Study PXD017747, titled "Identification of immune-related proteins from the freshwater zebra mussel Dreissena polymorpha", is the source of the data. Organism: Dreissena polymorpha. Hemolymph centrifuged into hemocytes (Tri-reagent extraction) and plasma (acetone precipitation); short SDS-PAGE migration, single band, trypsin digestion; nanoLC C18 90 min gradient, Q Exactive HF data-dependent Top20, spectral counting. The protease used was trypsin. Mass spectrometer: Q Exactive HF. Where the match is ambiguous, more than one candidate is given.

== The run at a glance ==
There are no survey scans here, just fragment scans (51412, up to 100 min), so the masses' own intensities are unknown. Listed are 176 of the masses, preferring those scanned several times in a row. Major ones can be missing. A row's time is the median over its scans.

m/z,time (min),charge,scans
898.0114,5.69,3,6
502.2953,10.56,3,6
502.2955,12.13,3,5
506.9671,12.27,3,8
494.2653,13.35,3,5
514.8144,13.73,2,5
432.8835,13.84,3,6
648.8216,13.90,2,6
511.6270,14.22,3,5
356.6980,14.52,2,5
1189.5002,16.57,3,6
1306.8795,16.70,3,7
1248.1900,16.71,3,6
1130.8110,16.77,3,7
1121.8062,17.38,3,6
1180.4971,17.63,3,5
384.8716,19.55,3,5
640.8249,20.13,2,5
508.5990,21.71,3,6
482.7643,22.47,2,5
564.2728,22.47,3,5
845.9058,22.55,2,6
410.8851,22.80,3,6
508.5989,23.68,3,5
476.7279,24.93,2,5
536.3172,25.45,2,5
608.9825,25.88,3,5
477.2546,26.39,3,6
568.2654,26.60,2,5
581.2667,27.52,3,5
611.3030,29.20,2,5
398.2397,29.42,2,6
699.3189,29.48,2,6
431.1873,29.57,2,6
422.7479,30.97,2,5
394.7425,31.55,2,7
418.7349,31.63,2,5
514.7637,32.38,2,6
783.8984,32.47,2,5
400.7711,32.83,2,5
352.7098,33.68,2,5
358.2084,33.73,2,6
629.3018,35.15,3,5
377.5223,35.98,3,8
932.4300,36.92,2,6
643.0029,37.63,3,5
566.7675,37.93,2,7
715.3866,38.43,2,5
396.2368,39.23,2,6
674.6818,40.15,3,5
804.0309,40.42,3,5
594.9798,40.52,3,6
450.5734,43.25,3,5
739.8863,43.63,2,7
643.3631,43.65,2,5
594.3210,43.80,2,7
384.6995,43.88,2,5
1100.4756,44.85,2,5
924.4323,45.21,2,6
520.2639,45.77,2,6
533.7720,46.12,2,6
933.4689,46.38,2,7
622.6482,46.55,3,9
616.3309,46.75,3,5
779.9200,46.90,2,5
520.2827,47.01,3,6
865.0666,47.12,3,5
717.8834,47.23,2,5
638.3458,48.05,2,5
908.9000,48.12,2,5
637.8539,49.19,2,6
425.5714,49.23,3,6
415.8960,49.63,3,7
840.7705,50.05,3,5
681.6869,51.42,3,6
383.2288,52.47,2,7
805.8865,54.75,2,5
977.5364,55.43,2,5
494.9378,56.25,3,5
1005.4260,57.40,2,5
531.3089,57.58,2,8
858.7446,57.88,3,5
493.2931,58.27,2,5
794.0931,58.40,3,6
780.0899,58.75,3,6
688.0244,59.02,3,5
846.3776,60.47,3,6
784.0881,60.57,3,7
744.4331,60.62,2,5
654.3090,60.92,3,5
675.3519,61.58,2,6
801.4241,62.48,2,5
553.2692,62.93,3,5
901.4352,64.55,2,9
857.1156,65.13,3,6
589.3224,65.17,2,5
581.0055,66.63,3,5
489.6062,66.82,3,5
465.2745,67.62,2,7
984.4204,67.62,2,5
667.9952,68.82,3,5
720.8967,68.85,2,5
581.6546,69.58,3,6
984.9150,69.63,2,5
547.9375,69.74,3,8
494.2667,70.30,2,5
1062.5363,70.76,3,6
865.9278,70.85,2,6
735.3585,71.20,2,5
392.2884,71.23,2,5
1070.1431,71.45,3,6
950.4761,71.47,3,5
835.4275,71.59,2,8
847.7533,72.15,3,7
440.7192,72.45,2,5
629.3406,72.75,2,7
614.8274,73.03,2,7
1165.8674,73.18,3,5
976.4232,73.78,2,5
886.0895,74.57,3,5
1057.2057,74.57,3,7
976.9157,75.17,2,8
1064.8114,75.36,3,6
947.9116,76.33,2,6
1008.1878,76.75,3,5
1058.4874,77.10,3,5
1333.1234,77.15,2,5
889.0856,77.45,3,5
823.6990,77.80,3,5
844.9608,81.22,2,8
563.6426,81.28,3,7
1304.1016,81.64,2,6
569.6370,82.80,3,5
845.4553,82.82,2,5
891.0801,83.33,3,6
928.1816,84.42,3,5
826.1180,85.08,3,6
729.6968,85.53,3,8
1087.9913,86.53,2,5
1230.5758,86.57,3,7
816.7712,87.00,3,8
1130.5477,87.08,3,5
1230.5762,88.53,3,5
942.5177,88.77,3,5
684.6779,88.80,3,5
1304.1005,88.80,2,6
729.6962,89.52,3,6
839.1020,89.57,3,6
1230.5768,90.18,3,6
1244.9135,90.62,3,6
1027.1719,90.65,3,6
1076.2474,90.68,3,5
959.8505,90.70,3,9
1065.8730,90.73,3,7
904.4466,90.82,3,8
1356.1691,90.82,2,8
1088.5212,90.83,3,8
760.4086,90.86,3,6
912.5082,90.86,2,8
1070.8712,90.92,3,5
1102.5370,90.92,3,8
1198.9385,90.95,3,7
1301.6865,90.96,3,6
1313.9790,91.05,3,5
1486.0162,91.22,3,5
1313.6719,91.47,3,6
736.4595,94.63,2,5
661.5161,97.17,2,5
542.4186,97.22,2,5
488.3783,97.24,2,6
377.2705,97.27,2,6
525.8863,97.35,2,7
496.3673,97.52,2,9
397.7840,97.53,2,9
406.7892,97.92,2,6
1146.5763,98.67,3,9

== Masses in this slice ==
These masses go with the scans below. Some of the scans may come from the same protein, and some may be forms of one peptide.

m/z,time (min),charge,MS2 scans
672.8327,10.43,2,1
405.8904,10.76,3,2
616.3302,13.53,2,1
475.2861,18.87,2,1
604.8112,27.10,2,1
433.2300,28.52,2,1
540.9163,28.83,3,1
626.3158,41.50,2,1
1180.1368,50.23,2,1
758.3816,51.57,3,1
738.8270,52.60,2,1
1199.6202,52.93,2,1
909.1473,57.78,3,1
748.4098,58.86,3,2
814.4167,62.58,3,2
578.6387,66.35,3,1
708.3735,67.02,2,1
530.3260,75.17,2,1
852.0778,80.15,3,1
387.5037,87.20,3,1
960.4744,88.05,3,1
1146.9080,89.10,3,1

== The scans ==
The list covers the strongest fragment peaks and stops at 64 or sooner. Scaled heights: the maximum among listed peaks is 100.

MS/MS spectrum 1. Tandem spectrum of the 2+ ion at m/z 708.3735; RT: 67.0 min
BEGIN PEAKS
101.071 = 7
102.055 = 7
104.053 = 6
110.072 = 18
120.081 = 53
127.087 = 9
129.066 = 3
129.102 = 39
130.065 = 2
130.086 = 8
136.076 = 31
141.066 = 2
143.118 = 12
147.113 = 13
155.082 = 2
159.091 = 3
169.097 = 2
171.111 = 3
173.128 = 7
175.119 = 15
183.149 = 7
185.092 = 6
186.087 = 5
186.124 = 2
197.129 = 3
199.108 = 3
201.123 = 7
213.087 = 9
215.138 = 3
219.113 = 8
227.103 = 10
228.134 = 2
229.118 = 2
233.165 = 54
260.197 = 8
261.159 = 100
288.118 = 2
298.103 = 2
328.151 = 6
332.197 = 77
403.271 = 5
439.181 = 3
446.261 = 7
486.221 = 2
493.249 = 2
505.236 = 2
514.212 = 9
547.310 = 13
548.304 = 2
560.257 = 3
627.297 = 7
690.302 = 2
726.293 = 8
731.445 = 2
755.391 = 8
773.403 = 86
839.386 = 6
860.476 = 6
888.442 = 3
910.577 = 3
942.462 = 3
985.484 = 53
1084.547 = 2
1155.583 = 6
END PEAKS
Proposed peptides:
#1 LFAVPDPETGELK, near certain, 99%
Protein: Proline dehydrogenase (DPMN_012428, A0A9D4N3E8)
Fragment assignments:
m/z 102.055: imm. E
m/z 120.081: imm. F
m/z 129.102: y1-18
m/z 130.086: y1-17
m/z 143.118: AV-28 internal
m/z 147.113: y1
m/z 171.111: AV internal
m/z 185.092: PD-28 internal
m/z 197.129: VP internal
m/z 199.108: PE-28 internal
m/z 213.087: PD internal
m/z 219.113: FA internal
m/z 227.103: PE internal
m/z 233.165: a2
m/z 260.197: y2
m/z 261.159: b2
m/z 288.118: ETG internal
m/z 328.151: PET internal
m/z 332.197: b3
m/z 439.181: PDPE internal
m/z 446.261: y4
m/z 493.249: y9^2+
m/z 514.212: PETGE internal
m/z 547.310: y5
m/z 627.297: PETGEL internal
m/z 755.391: y7-18
m/z 773.403: y7
m/z 985.484: y9
m/z 1084.547: y10
m/z 1155.583: y11

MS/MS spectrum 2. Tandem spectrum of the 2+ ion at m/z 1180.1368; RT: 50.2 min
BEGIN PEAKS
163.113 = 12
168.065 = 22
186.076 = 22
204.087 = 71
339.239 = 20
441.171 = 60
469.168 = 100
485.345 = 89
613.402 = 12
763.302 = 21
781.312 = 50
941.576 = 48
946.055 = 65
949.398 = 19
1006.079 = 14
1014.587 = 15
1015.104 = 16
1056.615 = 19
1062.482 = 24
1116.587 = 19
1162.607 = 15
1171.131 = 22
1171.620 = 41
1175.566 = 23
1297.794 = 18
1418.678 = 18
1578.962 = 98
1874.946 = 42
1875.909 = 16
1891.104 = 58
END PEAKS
Proposed peptides:
#1 [Acetyl]-SSDHPTNPALLKDIQSGAPLKK, very likely, 90%
Protein: Thymosin beta (DPMN_113171, A0A9D4KH13)
Fragment assignments:
m/z 339.239: PLK internal
m/z 441.171: a4
m/z 469.168: b4
m/z 485.345: y4
m/z 613.402: y6
m/z 763.302: b7-18
m/z 781.312: b7
m/z 941.576: y9
m/z 946.055: y18^2+
m/z 949.398: b9
m/z 1006.079: y19-17^2+
m/z 1014.587: y19^2+
m/z 1056.615: y10
m/z 1062.482: b10
m/z 1171.131: p-18^2+
m/z 1171.620: p-17^2+
m/z 1175.566: b11
m/z 1297.794: y12
m/z 1418.678: b13
m/z 1578.962: y15
m/z 1874.946: b18
m/z 1891.104: y18

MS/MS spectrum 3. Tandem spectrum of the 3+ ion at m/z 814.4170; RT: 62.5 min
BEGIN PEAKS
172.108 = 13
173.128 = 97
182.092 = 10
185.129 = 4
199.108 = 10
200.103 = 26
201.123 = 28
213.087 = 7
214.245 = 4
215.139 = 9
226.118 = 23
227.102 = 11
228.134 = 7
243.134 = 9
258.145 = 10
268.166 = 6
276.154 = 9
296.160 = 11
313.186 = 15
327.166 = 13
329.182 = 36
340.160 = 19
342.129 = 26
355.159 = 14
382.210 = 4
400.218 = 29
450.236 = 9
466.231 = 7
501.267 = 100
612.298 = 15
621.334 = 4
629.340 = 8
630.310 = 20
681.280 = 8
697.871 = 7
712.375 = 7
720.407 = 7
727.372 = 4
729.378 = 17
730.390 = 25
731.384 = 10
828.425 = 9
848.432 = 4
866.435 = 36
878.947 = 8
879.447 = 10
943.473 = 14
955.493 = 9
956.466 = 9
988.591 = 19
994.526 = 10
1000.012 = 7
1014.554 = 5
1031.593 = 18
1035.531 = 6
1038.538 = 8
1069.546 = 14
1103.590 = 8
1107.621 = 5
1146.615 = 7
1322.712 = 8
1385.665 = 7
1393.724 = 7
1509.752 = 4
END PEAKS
Proposed peptides: not identified

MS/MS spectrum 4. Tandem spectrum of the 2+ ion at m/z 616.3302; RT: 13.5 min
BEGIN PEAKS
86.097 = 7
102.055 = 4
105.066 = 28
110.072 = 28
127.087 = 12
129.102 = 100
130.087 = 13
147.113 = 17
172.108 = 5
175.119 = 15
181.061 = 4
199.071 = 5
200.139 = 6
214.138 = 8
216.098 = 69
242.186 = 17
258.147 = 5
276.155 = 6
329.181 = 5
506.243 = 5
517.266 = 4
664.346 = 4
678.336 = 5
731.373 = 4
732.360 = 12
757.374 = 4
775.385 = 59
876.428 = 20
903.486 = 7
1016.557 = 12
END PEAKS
Proposed peptides:
#1 SQLKPTATEEK, near certain, 99%
Protein: Thymosin beta (DPMN_113171, A0A9D4KH13)
Fragment assignments:
m/z 86.097: imm. L/I
m/z 102.055: imm. E
m/z 129.102: y1-18
m/z 130.087: y1-17
m/z 147.113: y1
m/z 199.071: b2-17
m/z 216.098: b2
m/z 242.186: LK internal
m/z 258.147: y2-18
m/z 276.155: y2
m/z 329.181: b3
m/z 506.243: y4
m/z 678.336: y6
m/z 757.374: y7-18
m/z 775.385: y7
m/z 903.486: y8
m/z 1016.557: y9

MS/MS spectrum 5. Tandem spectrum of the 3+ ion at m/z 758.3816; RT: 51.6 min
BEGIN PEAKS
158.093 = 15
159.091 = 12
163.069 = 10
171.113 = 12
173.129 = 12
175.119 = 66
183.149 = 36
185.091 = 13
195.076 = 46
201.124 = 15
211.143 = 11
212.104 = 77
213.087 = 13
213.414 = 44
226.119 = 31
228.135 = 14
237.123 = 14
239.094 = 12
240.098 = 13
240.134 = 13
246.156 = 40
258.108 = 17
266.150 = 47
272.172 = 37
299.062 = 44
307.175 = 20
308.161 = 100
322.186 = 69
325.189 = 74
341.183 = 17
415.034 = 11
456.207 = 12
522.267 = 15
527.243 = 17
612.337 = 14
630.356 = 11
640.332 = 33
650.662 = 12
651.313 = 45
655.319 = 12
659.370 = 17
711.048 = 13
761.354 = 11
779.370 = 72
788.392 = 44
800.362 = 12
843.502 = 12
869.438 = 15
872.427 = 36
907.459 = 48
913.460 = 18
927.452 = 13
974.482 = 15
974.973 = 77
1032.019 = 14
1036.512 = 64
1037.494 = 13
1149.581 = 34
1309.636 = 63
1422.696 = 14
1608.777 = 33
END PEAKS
Proposed peptides:
#1 NPLPDKDAIC[Carbamidomethyl]LEKQEAEFR, near certain, 99%
Protein: Thymosin beta (DPMN_113171, A0A9D4KH13)
Fragment assignments:
m/z 158.093: y1-17
m/z 175.119: y1
m/z 183.149: PL-28 internal
m/z 185.091: PD-28 internal
m/z 195.076: b2-17
m/z 211.143: PL internal
m/z 212.104: b2
m/z 213.087: PD internal
m/z 226.119: y3^2+
m/z 240.098: QE-18 internal
m/z 258.108: QE internal
m/z 307.175: b3-18
m/z 308.161: b3-17
m/z 322.186: y2
m/z 325.189: b3
m/z 341.183: PDK internal
m/z 456.207: PDKD internal
m/z 522.267: y4
m/z 640.332: PDKDAI internal
m/z 651.313: y5
m/z 655.319: y10^2+
m/z 761.354: y6-18
m/z 779.370: y6
m/z 907.459: y7
m/z 974.973: y16^2+
m/z 1036.512: y8
m/z 1149.581: y9
m/z 1309.636: y10
m/z 1422.696: y11
m/z 1608.777: y13

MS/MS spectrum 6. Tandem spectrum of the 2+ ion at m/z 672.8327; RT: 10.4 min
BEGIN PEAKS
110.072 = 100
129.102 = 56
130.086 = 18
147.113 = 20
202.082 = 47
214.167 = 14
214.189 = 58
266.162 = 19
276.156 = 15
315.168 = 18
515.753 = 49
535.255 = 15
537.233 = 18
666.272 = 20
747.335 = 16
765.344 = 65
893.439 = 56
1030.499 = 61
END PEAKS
Proposed peptides:
#1 NSLHKVETC[Carbamidomethyl]EK, near certain, 99%
Protein: Thymosin beta (DPMN_113171, A0A9D4KH13)
Fragment assignments:
m/z 110.072: imm. H
m/z 129.102: y1-18
m/z 130.086: y1-17
m/z 147.113: y1
m/z 202.082: b2
m/z 266.162: HK internal
m/z 276.156: y2
m/z 315.168: b3
m/z 515.753: y8^2+
m/z 535.255: b9^2+
m/z 537.233: y4
m/z 666.272: y5
m/z 747.335: y6-18
m/z 765.344: y6
m/z 893.439: y7
m/z 1030.499: y8

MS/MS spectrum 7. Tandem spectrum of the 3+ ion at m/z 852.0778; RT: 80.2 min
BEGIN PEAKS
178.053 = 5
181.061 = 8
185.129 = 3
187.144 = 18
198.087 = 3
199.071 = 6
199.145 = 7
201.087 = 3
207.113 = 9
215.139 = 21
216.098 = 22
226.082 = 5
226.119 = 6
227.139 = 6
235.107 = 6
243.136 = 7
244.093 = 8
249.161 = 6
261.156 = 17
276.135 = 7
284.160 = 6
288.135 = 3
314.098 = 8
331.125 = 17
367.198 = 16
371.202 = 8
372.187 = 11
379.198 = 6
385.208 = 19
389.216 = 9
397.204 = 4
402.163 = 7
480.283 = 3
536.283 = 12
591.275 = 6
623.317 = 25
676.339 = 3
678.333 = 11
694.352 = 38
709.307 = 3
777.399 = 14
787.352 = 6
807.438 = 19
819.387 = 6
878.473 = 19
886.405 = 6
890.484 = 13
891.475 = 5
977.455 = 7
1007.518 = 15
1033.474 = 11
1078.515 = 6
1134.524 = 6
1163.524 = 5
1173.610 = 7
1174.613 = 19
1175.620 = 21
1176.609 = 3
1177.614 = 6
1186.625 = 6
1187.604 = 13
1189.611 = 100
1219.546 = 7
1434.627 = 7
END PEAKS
Proposed peptides:
#1 SQDAFVTHFTNEGLEAIASFQNK, near certain, 99%
Protein: W2 domain-containing protein (DPMN_001993, A0A9D4MLZ7)
Fragment assignments:
m/z 198.087: b2-18
m/z 199.071: b2-17
m/z 216.098: b2
m/z 261.156: y2
m/z 314.098: b3-17
m/z 331.125: b3
m/z 371.202: y3-18
m/z 372.187: y3-17
m/z 385.208: EAIA internal
m/z 389.216: y3
m/z 402.163: b4
m/z 536.283: y4
m/z 623.317: y5
m/z 676.339: y6-18
m/z 694.352: y6
m/z 709.307: b13-17^2+
m/z 807.438: y7
m/z 878.473: y8
m/z 886.405: b8
m/z 1007.518: y9
m/z 1033.474: b9
m/z 1134.524: b10
m/z 1177.614: y11
m/z 1434.627: b13

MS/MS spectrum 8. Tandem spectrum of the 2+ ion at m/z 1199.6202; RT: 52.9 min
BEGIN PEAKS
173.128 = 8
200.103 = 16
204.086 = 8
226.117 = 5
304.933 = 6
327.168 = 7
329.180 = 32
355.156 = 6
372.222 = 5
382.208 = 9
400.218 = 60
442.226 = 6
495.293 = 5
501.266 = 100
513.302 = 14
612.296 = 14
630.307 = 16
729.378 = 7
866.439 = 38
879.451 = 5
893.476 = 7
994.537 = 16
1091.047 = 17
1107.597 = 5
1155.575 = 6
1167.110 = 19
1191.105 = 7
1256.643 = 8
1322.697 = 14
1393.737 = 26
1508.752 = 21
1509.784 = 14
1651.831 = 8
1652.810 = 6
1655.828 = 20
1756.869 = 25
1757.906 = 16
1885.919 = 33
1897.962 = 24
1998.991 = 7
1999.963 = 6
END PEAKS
Proposed peptides:
#1 TVQAIETFDASQLKHVEPQEK, near certain, 99%
Protein: Thymosin beta (DPMN_113171, A0A9D4KH13)
Fragment assignments:
m/z 173.128: a2
m/z 200.103: QA internal
m/z 226.117: PQ internal
m/z 329.180: b3
m/z 372.222: a4
m/z 382.208: b4-18
m/z 400.218: b4
m/z 442.226: QAIE internal
m/z 495.293: b5-18
m/z 501.266: y4
m/z 513.302: b5
m/z 612.296: y5-18
m/z 630.307: y5
m/z 729.378: y6
m/z 866.439: y7
m/z 994.537: y8
m/z 1091.047: y19-17^2+
m/z 1107.597: y9
m/z 1191.105: p-17^2+
m/z 1322.697: y11
m/z 1393.737: y12
m/z 1508.752: y13
m/z 1651.831: b15-18
m/z 1652.810: b15-17
m/z 1655.828: y14
m/z 1756.869: y15
m/z 1885.919: y16
m/z 1897.962: b17
m/z 1998.991: y17

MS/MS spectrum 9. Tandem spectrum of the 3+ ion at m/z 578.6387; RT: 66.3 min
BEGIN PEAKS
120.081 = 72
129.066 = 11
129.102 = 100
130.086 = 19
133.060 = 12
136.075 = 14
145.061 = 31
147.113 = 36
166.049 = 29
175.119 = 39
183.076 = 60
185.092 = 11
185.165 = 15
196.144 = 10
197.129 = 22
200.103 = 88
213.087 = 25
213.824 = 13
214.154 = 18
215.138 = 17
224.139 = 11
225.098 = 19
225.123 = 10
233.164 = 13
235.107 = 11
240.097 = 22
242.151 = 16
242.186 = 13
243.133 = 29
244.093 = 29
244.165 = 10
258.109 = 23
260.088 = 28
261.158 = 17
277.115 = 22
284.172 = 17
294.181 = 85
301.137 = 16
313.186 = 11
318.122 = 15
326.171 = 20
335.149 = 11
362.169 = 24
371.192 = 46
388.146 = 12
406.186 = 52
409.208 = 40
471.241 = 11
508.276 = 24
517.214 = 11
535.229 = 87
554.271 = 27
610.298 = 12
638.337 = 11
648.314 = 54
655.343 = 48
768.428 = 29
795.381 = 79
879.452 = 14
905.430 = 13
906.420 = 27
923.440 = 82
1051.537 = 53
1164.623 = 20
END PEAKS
Proposed peptides:
#1 AQLEQLKQFIEAC[Carbamidomethyl]R, near certain, 99%
Protein: Hsp70-interacting protein N-terminal domain-containing protein (DPMN_115485, A0A9D4QTE1)
Fragment assignments:
m/z 120.081: imm. F
m/z 175.119: y1
m/z 183.076: b2-17
m/z 200.103: b2
m/z 214.154: QL-28 internal
m/z 215.138: LE-28 internal
m/z 225.123: LE-18 internal
m/z 233.164: FI-28 internal
m/z 240.097: EQ-18 internal
m/z 242.151: QL internal
m/z 242.186: LK internal
m/z 243.133: LE internal
m/z 258.109: EQ internal
m/z 261.158: FI internal
m/z 313.186: b3
m/z 318.122: y2-17
m/z 335.149: y2
m/z 371.192: QLE internal
m/z 406.186: y3
m/z 517.214: y4-18
m/z 535.229: y4
m/z 648.314: y5
m/z 795.381: y6
m/z 905.430: y7-18
m/z 906.420: y7-17
m/z 923.440: y7
m/z 1051.537: y8
m/z 1164.623: y9

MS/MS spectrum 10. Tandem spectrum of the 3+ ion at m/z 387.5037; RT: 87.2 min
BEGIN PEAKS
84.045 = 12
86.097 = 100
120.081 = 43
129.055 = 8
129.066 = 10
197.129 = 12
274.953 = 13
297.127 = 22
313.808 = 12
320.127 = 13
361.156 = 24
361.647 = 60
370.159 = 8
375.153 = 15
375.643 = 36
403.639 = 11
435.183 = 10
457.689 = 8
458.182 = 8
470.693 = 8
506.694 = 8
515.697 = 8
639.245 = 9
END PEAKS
Proposed peptides: unknown

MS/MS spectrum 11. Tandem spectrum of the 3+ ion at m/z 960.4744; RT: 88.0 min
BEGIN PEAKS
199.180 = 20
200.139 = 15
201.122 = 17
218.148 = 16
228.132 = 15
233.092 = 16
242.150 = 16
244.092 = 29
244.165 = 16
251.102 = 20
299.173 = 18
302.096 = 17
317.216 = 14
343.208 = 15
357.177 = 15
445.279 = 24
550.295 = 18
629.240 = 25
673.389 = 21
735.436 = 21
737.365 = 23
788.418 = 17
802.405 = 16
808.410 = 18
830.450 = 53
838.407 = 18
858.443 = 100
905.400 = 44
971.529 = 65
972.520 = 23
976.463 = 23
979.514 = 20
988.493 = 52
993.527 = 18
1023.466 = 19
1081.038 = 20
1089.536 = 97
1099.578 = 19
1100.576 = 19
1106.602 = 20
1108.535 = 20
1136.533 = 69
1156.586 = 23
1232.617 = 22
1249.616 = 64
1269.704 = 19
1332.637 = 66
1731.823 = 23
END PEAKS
Proposed peptides:
#1 YDPSAFRDAIIQGLNETEADLDQVAK, very likely, 90%
Protein: W2 domain-containing protein (DPMN_001993, A0A9D4MLZ7)
Fragment assignments:
m/z 200.139: y2-18
m/z 201.122: y2-17
m/z 218.148: y2
m/z 251.102: a2
m/z 299.173: IQG internal
m/z 317.216: y3
m/z 357.177: LNE internal
m/z 445.279: y4
m/z 673.389: y6
m/z 788.418: y7
m/z 988.493: y9
m/z 1023.466: b9
m/z 1089.536: y10
m/z 1108.535: a10
m/z 1136.533: b10
m/z 1232.617: b11-17
m/z 1249.616: b11
m/z 1332.637: y12

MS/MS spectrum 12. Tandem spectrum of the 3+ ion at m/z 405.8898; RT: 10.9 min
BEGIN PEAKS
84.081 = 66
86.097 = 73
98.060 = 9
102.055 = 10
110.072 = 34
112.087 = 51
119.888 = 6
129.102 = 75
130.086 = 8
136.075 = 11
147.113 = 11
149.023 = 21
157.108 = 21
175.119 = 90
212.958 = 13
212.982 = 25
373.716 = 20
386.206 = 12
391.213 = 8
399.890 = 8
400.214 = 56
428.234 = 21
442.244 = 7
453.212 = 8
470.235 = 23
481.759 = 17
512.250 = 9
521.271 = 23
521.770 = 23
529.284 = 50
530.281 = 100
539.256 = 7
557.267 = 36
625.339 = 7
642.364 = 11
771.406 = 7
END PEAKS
Proposed peptides:
#1 RPSESLTNRR, near certain, 99%
Protein: Uncharacterized protein (DPMN_119745, A0A9D4JPN1)
Fragment assignments:
m/z 86.097: imm. L/I
m/z 102.055: imm. E
m/z 112.087: imm. R-17
m/z 157.108: y1-18
m/z 175.119: y1
m/z 373.716: y6^2+
m/z 386.206: b7^2+
m/z 399.890: p-18^3+
m/z 400.214: p-17^3+
m/z 428.234: y3-17
m/z 442.244: a4
m/z 453.212: b4-17
m/z 470.235: b4
m/z 481.759: y8^2+
m/z 521.271: b9^2+
m/z 521.770: y9-17^2+
m/z 529.284: y4-17
m/z 530.281: y9^2+
m/z 539.256: b5-18
m/z 557.267: b5
m/z 642.364: y5-17
m/z 771.406: b7

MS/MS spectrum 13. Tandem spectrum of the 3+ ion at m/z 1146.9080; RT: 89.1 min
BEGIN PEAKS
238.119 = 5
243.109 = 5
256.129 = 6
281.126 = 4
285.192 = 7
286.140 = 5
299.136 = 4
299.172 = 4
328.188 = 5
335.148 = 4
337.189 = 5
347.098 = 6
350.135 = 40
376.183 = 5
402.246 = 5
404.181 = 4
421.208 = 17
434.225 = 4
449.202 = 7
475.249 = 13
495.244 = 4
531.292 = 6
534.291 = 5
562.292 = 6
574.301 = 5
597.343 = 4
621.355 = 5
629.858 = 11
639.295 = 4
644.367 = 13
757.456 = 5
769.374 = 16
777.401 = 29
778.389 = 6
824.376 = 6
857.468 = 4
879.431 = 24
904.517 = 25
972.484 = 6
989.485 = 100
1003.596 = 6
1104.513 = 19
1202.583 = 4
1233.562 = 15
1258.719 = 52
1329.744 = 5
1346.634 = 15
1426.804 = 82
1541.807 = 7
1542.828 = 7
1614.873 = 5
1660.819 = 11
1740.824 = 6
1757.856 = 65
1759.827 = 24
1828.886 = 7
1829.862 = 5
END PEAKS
Proposed peptides:
#1 YADVLFDVLFAGGQLAPGGSILEDPDQSKVC[Carbamidomethyl]R selected as M+1, very likely, 90%
Protein: W2 domain-containing protein (DPMN_001993, A0A9D4MLZ7)
Fragment assignments:
m/z 243.109: GGQ internal
m/z 286.140: ADV internal
m/z 299.136: PGGS internal
m/z 299.172: GQL internal
m/z 328.188: DVL internal
m/z 335.148: y2
m/z 350.135: b3
m/z 421.208: a4
m/z 434.225: y3
m/z 449.202: b4
m/z 495.244: y8^2+
m/z 534.291: a5
m/z 562.292: b5
m/z 777.401: y6
m/z 824.376: b7
m/z 879.431: y16^2+
m/z 989.485: y8
m/z 1104.513: y9
m/z 1233.562: y10
m/z 1346.634: y11
m/z 1660.819: y15
m/z 1740.824: y16-17
m/z 1757.856: y16
m/z 1828.886: y17

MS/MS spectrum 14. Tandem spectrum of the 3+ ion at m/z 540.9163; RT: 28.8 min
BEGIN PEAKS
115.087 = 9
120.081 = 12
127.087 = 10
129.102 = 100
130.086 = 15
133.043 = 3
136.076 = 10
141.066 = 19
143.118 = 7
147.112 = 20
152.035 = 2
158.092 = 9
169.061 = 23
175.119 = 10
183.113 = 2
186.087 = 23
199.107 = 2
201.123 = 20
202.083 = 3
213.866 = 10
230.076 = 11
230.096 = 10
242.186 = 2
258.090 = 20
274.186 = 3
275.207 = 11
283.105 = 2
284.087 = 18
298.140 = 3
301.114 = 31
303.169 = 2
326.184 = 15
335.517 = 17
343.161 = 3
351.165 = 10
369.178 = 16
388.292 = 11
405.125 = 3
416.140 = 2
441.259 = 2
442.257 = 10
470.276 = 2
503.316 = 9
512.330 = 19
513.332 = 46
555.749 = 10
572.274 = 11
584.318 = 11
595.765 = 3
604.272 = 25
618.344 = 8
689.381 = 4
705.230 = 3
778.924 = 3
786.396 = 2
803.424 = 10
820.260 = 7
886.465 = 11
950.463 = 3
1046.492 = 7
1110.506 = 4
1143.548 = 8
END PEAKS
Proposed peptides:
#1 ANDLPC[Carbamidomethyl]M[Oxidation]NADDLKK, near certain, 99%
Protein: Ribosomal protein (DPMN_054621, A0A9D4CQ79)
Fragment assignments:
m/z 129.102: y1-18
m/z 130.086: y1-17
m/z 133.043: imm. C(cam)
m/z 147.112: y1
m/z 158.092: a2
m/z 169.061: b2-17
m/z 186.087: b2
m/z 275.207: y2
m/z 283.105: b3-18
m/z 284.087: b3-17
m/z 301.114: b3
m/z 343.161: NDL internal
m/z 388.292: y3
m/z 405.125: PC[Carbamidomethyl]M[Oxidation] internal
m/z 416.140: NADD internal
m/z 503.316: y4
m/z 555.749: y9^2+
m/z 572.274: y10-64^2+
m/z 595.765: y10-17^2+
m/z 604.272: y10^2+
m/z 618.344: y5
m/z 689.381: y6
m/z 705.230: PC[Carbamidomethyl]M[Oxidation]NAD internal
m/z 786.396: y7-17
m/z 803.424: y7
m/z 886.465: y8-64
m/z 950.463: y8
m/z 1046.492: y9-64
m/z 1143.548: y10-64

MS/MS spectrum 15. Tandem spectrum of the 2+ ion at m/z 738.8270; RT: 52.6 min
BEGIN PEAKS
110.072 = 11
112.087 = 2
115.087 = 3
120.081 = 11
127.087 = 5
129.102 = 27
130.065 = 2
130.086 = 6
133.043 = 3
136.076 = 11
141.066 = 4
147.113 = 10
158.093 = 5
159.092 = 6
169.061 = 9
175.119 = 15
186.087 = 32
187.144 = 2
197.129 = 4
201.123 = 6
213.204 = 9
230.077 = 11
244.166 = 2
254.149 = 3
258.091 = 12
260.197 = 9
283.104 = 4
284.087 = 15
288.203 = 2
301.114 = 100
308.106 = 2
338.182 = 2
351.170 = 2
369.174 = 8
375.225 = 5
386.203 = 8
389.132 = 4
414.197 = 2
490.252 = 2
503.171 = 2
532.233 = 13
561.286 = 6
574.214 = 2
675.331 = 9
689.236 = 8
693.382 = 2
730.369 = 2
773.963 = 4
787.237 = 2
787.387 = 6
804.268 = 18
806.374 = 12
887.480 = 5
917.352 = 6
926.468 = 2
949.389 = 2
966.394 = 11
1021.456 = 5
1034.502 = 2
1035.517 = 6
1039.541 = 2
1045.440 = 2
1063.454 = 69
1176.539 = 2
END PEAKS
Against scan 14, the neutral mass is about 144.09 Da lighter. The peaks in common include that scan's b2, b3 and y1. Shifted by that mass, divided by the ion's charge: that scan's y8 to 806.374 (y7 here), y10^2+ to 532.233 (y9^2+ here).
Proposed peptides:
#1 ANDLPC[Carbamidomethyl]MNADDLK, near certain, 99%
Protein: Ribosomal protein (DPMN_054621, A0A9D4CQ79)
Fragment assignments:
m/z 129.102: y1-18
m/z 130.086: y1-17
m/z 133.043: imm. C(cam)
m/z 147.113: y1
m/z 158.093: a2
m/z 169.061: b2-17
m/z 186.087: b2
m/z 230.077: ND internal
m/z 258.091: PC[Carbamidomethyl] internal
m/z 260.197: y2
m/z 283.104: b3-18
m/z 284.087: b3-17
m/z 301.114: b3
m/z 375.225: y3
m/z 386.203: a4
m/z 389.132: PC[Carbamidomethyl]M internal
m/z 414.197: b4
m/z 490.252: y4
m/z 503.171: PC[Carbamidomethyl]MN internal
m/z 532.233: y9^2+
m/z 561.286: y5
m/z 574.214: PC[Carbamidomethyl]MNA internal
m/z 675.331: y6
m/z 689.236: PC[Carbamidomethyl]MNAD internal
m/z 806.374: y7
m/z 966.394: y8
m/z 1045.440: y9-18
m/z 1063.454: y9
m/z 1176.539: y10

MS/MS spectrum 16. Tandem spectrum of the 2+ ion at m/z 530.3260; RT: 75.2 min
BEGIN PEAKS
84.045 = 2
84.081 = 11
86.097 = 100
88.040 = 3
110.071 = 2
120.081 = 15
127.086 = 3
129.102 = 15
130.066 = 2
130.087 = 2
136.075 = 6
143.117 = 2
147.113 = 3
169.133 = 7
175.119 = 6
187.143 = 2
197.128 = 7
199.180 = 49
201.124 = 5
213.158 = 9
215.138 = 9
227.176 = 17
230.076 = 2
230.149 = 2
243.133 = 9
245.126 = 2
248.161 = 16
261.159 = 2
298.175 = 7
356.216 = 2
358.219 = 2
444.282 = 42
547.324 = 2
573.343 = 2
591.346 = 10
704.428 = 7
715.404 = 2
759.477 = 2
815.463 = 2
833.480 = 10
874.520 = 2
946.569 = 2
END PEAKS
Proposed peptides:
#1 LLELFPVTK, near certain, 99%
Protein: W2 domain-containing protein (DPMN_001993, A0A9D4MLZ7)
Fragment assignments:
m/z 84.045: imm. E-18
m/z 84.081: imm. K-17
m/z 86.097: imm. L/I
m/z 120.081: imm. F
m/z 129.102: y1-18
m/z 130.087: y1-17
m/z 147.113: y1
m/z 169.133: PV-28 internal
m/z 197.128: PV internal
m/z 199.180: a2
m/z 201.124: VT internal
m/z 215.138: LE-28 internal
m/z 227.176: b2
m/z 230.149: y2-18
m/z 243.133: LE internal
m/z 248.161: y2
m/z 261.159: LF internal
m/z 298.175: PVT internal
m/z 356.216: b3
m/z 444.282: y4
m/z 573.343: y5-18
m/z 591.346: y5
m/z 704.428: y6
m/z 815.463: y7-18
m/z 833.480: y7
m/z 946.569: y8

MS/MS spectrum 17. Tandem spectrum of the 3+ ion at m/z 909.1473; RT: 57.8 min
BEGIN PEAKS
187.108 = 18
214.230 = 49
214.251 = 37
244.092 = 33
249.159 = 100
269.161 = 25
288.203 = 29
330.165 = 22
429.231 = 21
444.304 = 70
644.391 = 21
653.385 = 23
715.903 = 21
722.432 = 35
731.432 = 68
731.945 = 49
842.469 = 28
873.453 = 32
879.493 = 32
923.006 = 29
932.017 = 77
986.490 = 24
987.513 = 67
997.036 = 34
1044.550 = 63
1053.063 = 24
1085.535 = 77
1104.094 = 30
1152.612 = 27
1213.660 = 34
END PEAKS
Proposed peptides: unknown

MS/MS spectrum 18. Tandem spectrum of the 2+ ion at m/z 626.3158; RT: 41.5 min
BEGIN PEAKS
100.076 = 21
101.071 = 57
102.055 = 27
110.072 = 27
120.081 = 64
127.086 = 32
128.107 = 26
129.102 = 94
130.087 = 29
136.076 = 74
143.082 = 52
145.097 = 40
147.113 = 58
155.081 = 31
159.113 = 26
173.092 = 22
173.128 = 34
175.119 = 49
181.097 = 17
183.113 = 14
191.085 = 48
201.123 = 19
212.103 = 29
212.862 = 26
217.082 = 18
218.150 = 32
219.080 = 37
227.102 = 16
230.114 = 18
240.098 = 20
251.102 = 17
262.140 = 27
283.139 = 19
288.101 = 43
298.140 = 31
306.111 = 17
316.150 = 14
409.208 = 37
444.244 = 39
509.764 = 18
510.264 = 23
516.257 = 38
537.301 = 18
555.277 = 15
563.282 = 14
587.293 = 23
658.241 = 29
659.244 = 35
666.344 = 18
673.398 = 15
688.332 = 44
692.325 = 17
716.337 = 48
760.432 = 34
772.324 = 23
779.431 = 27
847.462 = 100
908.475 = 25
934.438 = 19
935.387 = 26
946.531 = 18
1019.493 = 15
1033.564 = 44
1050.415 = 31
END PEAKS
Proposed peptides: unknown

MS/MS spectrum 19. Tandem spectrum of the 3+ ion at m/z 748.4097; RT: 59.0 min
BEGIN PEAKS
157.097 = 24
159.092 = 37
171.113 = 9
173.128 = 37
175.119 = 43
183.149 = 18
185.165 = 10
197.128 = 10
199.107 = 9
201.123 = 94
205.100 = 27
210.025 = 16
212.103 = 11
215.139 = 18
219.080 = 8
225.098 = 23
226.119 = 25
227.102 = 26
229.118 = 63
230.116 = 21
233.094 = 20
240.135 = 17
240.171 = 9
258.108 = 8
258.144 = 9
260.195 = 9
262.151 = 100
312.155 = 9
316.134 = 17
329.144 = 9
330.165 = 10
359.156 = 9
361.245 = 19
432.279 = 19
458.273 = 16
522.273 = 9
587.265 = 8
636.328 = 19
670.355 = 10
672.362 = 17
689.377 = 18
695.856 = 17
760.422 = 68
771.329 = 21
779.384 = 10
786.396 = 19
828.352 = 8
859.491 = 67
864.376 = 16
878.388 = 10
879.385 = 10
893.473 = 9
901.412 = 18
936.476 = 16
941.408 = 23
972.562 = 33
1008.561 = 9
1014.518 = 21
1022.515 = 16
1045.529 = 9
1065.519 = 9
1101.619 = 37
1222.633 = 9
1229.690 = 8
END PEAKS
Proposed peptides:
#1 VETQEKDALKEIVAQEATLK, near certain, 99%
Protein: Thymosin beta (DPMN_113171, A0A9D4KH13)
Fragment assignments:
m/z 201.123: a2
m/z 229.118: b2
m/z 260.195: y2
m/z 312.155: b3-18
m/z 329.144: AQE internal
m/z 330.165: b3
m/z 359.156: ETQ internal
m/z 361.245: y3
m/z 432.279: y4
m/z 587.265: b5
m/z 636.328: b11^2+
m/z 672.362: y6-17
m/z 689.377: y6
m/z 760.422: y7
m/z 859.491: y8
m/z 901.412: b8
m/z 972.562: y9
m/z 1014.518: b9
m/z 1101.619: y10
m/z 1229.690: y11

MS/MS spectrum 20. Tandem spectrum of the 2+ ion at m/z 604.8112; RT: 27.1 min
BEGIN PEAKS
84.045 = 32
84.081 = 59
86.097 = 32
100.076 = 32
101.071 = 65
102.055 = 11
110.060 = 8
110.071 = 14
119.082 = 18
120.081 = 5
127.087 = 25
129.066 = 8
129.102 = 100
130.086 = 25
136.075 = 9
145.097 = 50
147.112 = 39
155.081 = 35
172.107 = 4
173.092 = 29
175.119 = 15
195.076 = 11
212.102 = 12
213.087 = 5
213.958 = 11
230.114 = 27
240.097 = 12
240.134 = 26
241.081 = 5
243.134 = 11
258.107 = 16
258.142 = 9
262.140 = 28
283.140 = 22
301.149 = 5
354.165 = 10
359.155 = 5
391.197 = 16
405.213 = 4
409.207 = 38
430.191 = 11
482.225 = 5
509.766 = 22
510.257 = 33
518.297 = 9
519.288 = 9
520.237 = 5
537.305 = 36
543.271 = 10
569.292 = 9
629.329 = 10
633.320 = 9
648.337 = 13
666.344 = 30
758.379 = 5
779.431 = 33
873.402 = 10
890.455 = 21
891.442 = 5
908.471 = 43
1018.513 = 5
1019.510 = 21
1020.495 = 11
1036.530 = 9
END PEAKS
Proposed peptides:
#1 ATQELEKFDK, near certain, 99%
Protein: Thymosin beta (DPMN_113171, A0A9D4KH13)
Fragment assignments:
m/z 84.045: imm. E-18
m/z 84.081: imm. K-17
m/z 86.097: imm. L/I
m/z 101.071: imm. Q
m/z 102.055: imm. E
m/z 120.081: imm. F
m/z 129.102: y1-18
m/z 130.086: y1-17
m/z 145.097: a2
m/z 147.112: y1
m/z 155.081: b2-18
m/z 173.092: b2
m/z 212.102: TQ-18 internal
m/z 230.114: TQ internal
m/z 240.097: QE-18 internal
m/z 243.134: EL internal
m/z 258.107: QE internal
m/z 262.140: y2
m/z 283.140: b3-18
m/z 301.149: b3
m/z 359.155: TQE internal
m/z 391.197: y3-18
m/z 405.213: EKF internal
m/z 409.207: y3
m/z 430.191: b4
m/z 509.766: y8-18^2+
m/z 510.257: y8-17^2+
m/z 518.297: LEKF internal
m/z 519.288: y4-18
m/z 520.237: EKFD internal
m/z 537.305: y4
m/z 543.271: b5
m/z 569.292: y9^2+
m/z 648.337: y5-18
m/z 666.344: y5
m/z 779.431: y6
m/z 890.455: y7-18
m/z 891.442: y7-17
m/z 908.471: y7
m/z 1018.513: y8-18
m/z 1019.510: y8-17
m/z 1036.530: y8

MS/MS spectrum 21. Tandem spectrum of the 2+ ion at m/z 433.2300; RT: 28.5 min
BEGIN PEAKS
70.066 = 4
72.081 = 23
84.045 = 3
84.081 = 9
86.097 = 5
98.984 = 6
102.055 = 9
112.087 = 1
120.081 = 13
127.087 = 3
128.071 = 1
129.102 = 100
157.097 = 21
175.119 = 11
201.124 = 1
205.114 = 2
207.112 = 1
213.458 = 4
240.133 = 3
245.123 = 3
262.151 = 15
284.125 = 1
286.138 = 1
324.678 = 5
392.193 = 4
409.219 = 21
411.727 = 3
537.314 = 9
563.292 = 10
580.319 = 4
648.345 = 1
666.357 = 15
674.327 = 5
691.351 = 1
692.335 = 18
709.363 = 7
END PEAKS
Proposed peptides:
#1 GVEK[Carbamyl]FSR, very likely, 90%
Protein: Thymosin beta (DPMN_113171, A0A9D4KH13)
Fragment assignments:
m/z 72.081: imm. V
m/z 84.045: imm. E-18
m/z 102.055: imm. E
m/z 112.087: imm. R-17
m/z 120.081: imm. F
m/z 129.102: a2
m/z 157.097: b2
m/z 175.119: y1
m/z 245.123: y2-17
m/z 262.151: y2
m/z 286.138: b3
m/z 392.193: y3-17
m/z 409.219: y3
m/z 563.292: y4-17
m/z 580.319: y4
m/z 692.335: y5-17
m/z 709.363: y5

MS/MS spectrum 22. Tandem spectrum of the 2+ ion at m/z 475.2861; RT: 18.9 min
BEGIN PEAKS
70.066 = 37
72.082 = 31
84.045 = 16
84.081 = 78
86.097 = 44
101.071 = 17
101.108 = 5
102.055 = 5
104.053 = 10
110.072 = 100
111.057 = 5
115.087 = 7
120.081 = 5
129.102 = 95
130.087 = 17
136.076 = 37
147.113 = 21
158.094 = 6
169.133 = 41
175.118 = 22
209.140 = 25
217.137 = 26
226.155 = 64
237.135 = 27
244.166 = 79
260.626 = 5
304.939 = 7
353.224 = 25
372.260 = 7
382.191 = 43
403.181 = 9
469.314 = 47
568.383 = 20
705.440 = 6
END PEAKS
Proposed peptides:
#1 LMHVPKPK, near certain, 99%
Protein: Ribosomal protein (DPMN_054621, A0A9D4CQ79)
Fragment assignments:
m/z 70.066: imm. P
m/z 72.082: imm. V
m/z 84.081: imm. K-17
m/z 86.097: imm. L/I
m/z 101.108: imm. K
m/z 104.053: imm. M
m/z 110.072: imm. H
m/z 129.102: y1-18
m/z 130.087: y1-17
m/z 147.113: y1
m/z 209.140: HV-28 internal
m/z 217.137: a2
m/z 226.155: y2-18
m/z 237.135: HV internal
m/z 244.166: y2
m/z 353.224: y6^2+
m/z 372.260: y3
m/z 382.191: b3
m/z 469.314: y4
m/z 568.383: y5
m/z 705.440: y6

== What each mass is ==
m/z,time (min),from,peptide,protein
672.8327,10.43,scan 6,NSLHKVETC[Carbamidomethyl]EK,Thymosin beta (A0A9D4KH13)
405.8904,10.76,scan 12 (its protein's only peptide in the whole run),RPSESLTNRR,Uncharacterized protein (A0A9D4JPN1) (rests on one peptide)
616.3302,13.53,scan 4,SQLKPTATEEK,Thymosin beta (A0A9D4KH13)
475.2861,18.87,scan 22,LMHVPKPK,Ribosomal protein (A0A9D4CQ79)
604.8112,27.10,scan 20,ATQELEKFDK,Thymosin beta (A0A9D4KH13)
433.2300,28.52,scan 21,GVEK[Carbamyl]FSR,Thymosin beta (A0A9D4KH13)
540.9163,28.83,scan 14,ANDLPC[Carbamidomethyl]M[Oxidation]NADDLKK,Ribosomal protein (A0A9D4CQ79)
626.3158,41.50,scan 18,unknown,-
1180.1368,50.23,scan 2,[Acetyl]-SSDHPTNPALLKDIQSGAPLKK,Thymosin beta (A0A9D4KH13)
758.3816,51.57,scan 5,NPLPDKDAIC[Carbamidomethyl]LEKQEAEFR,Thymosin beta (A0A9D4KH13)
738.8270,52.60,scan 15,ANDLPC[Carbamidomethyl]MNADDLK,Ribosomal protein (A0A9D4CQ79)
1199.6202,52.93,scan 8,TVQAIETFDASQLKHVEPQEK,Thymosin beta (A0A9D4KH13)
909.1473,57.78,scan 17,unknown,-
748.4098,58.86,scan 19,VETQEKDALKEIVAQEATLK,Thymosin beta (A0A9D4KH13)
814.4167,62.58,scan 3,unknown,-
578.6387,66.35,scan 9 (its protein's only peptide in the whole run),AQLEQLKQFIEAC[Carbamidomethyl]R,Hsp70-interacting protein N-terminal domain-containing protein (A0A9D4QTE1) (rests on one peptide)
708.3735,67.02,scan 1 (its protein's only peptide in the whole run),LFAVPDPETGELK,Proline dehydrogenase (A0A9D4N3E8) (rests on one peptide)
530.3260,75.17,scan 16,LLELFPVTK,W2 domain-containing protein (A0A9D4MLZ7)
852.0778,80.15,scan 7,SQDAFVTHFTNEGLEAIASFQNK,W2 domain-containing protein (A0A9D4MLZ7)
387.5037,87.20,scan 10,unknown,-
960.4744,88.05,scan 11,YDPSAFRDAIIQGLNETEADLDQVAK,W2 domain-containing protein (A0A9D4MLZ7)
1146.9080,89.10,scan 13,YADVLFDVLFAGGQLAPGGSILEDPDQSKVC[Carbamidomethyl]R selected as M+1,W2 domain-containing protein (A0A9D4MLZ7)

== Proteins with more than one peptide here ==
- Scans 2, 4, 5, 6, 8, 19, 20 and 21: 8 peptides of Thymosin beta (DPMN_113171, A0A9D4KH13). These scans cover residues 2-23, 43-63, 75-114 and 128-165 of its 182 residues.
- Scans 7, 11, 13 and 16: 4 peptides of W2 domain-containing protein (DPMN_001993, A0A9D4MLZ7). These scans cover residues 78-103, 115-146, 269-277 and 279-301 of its 468 residues.
- Scans 14, 15 and 22: 3 peptides of Ribosomal protein (DPMN_054621, A0A9D4CQ79). These scans cover residues 50-57 and 74-87 of its 212 residues.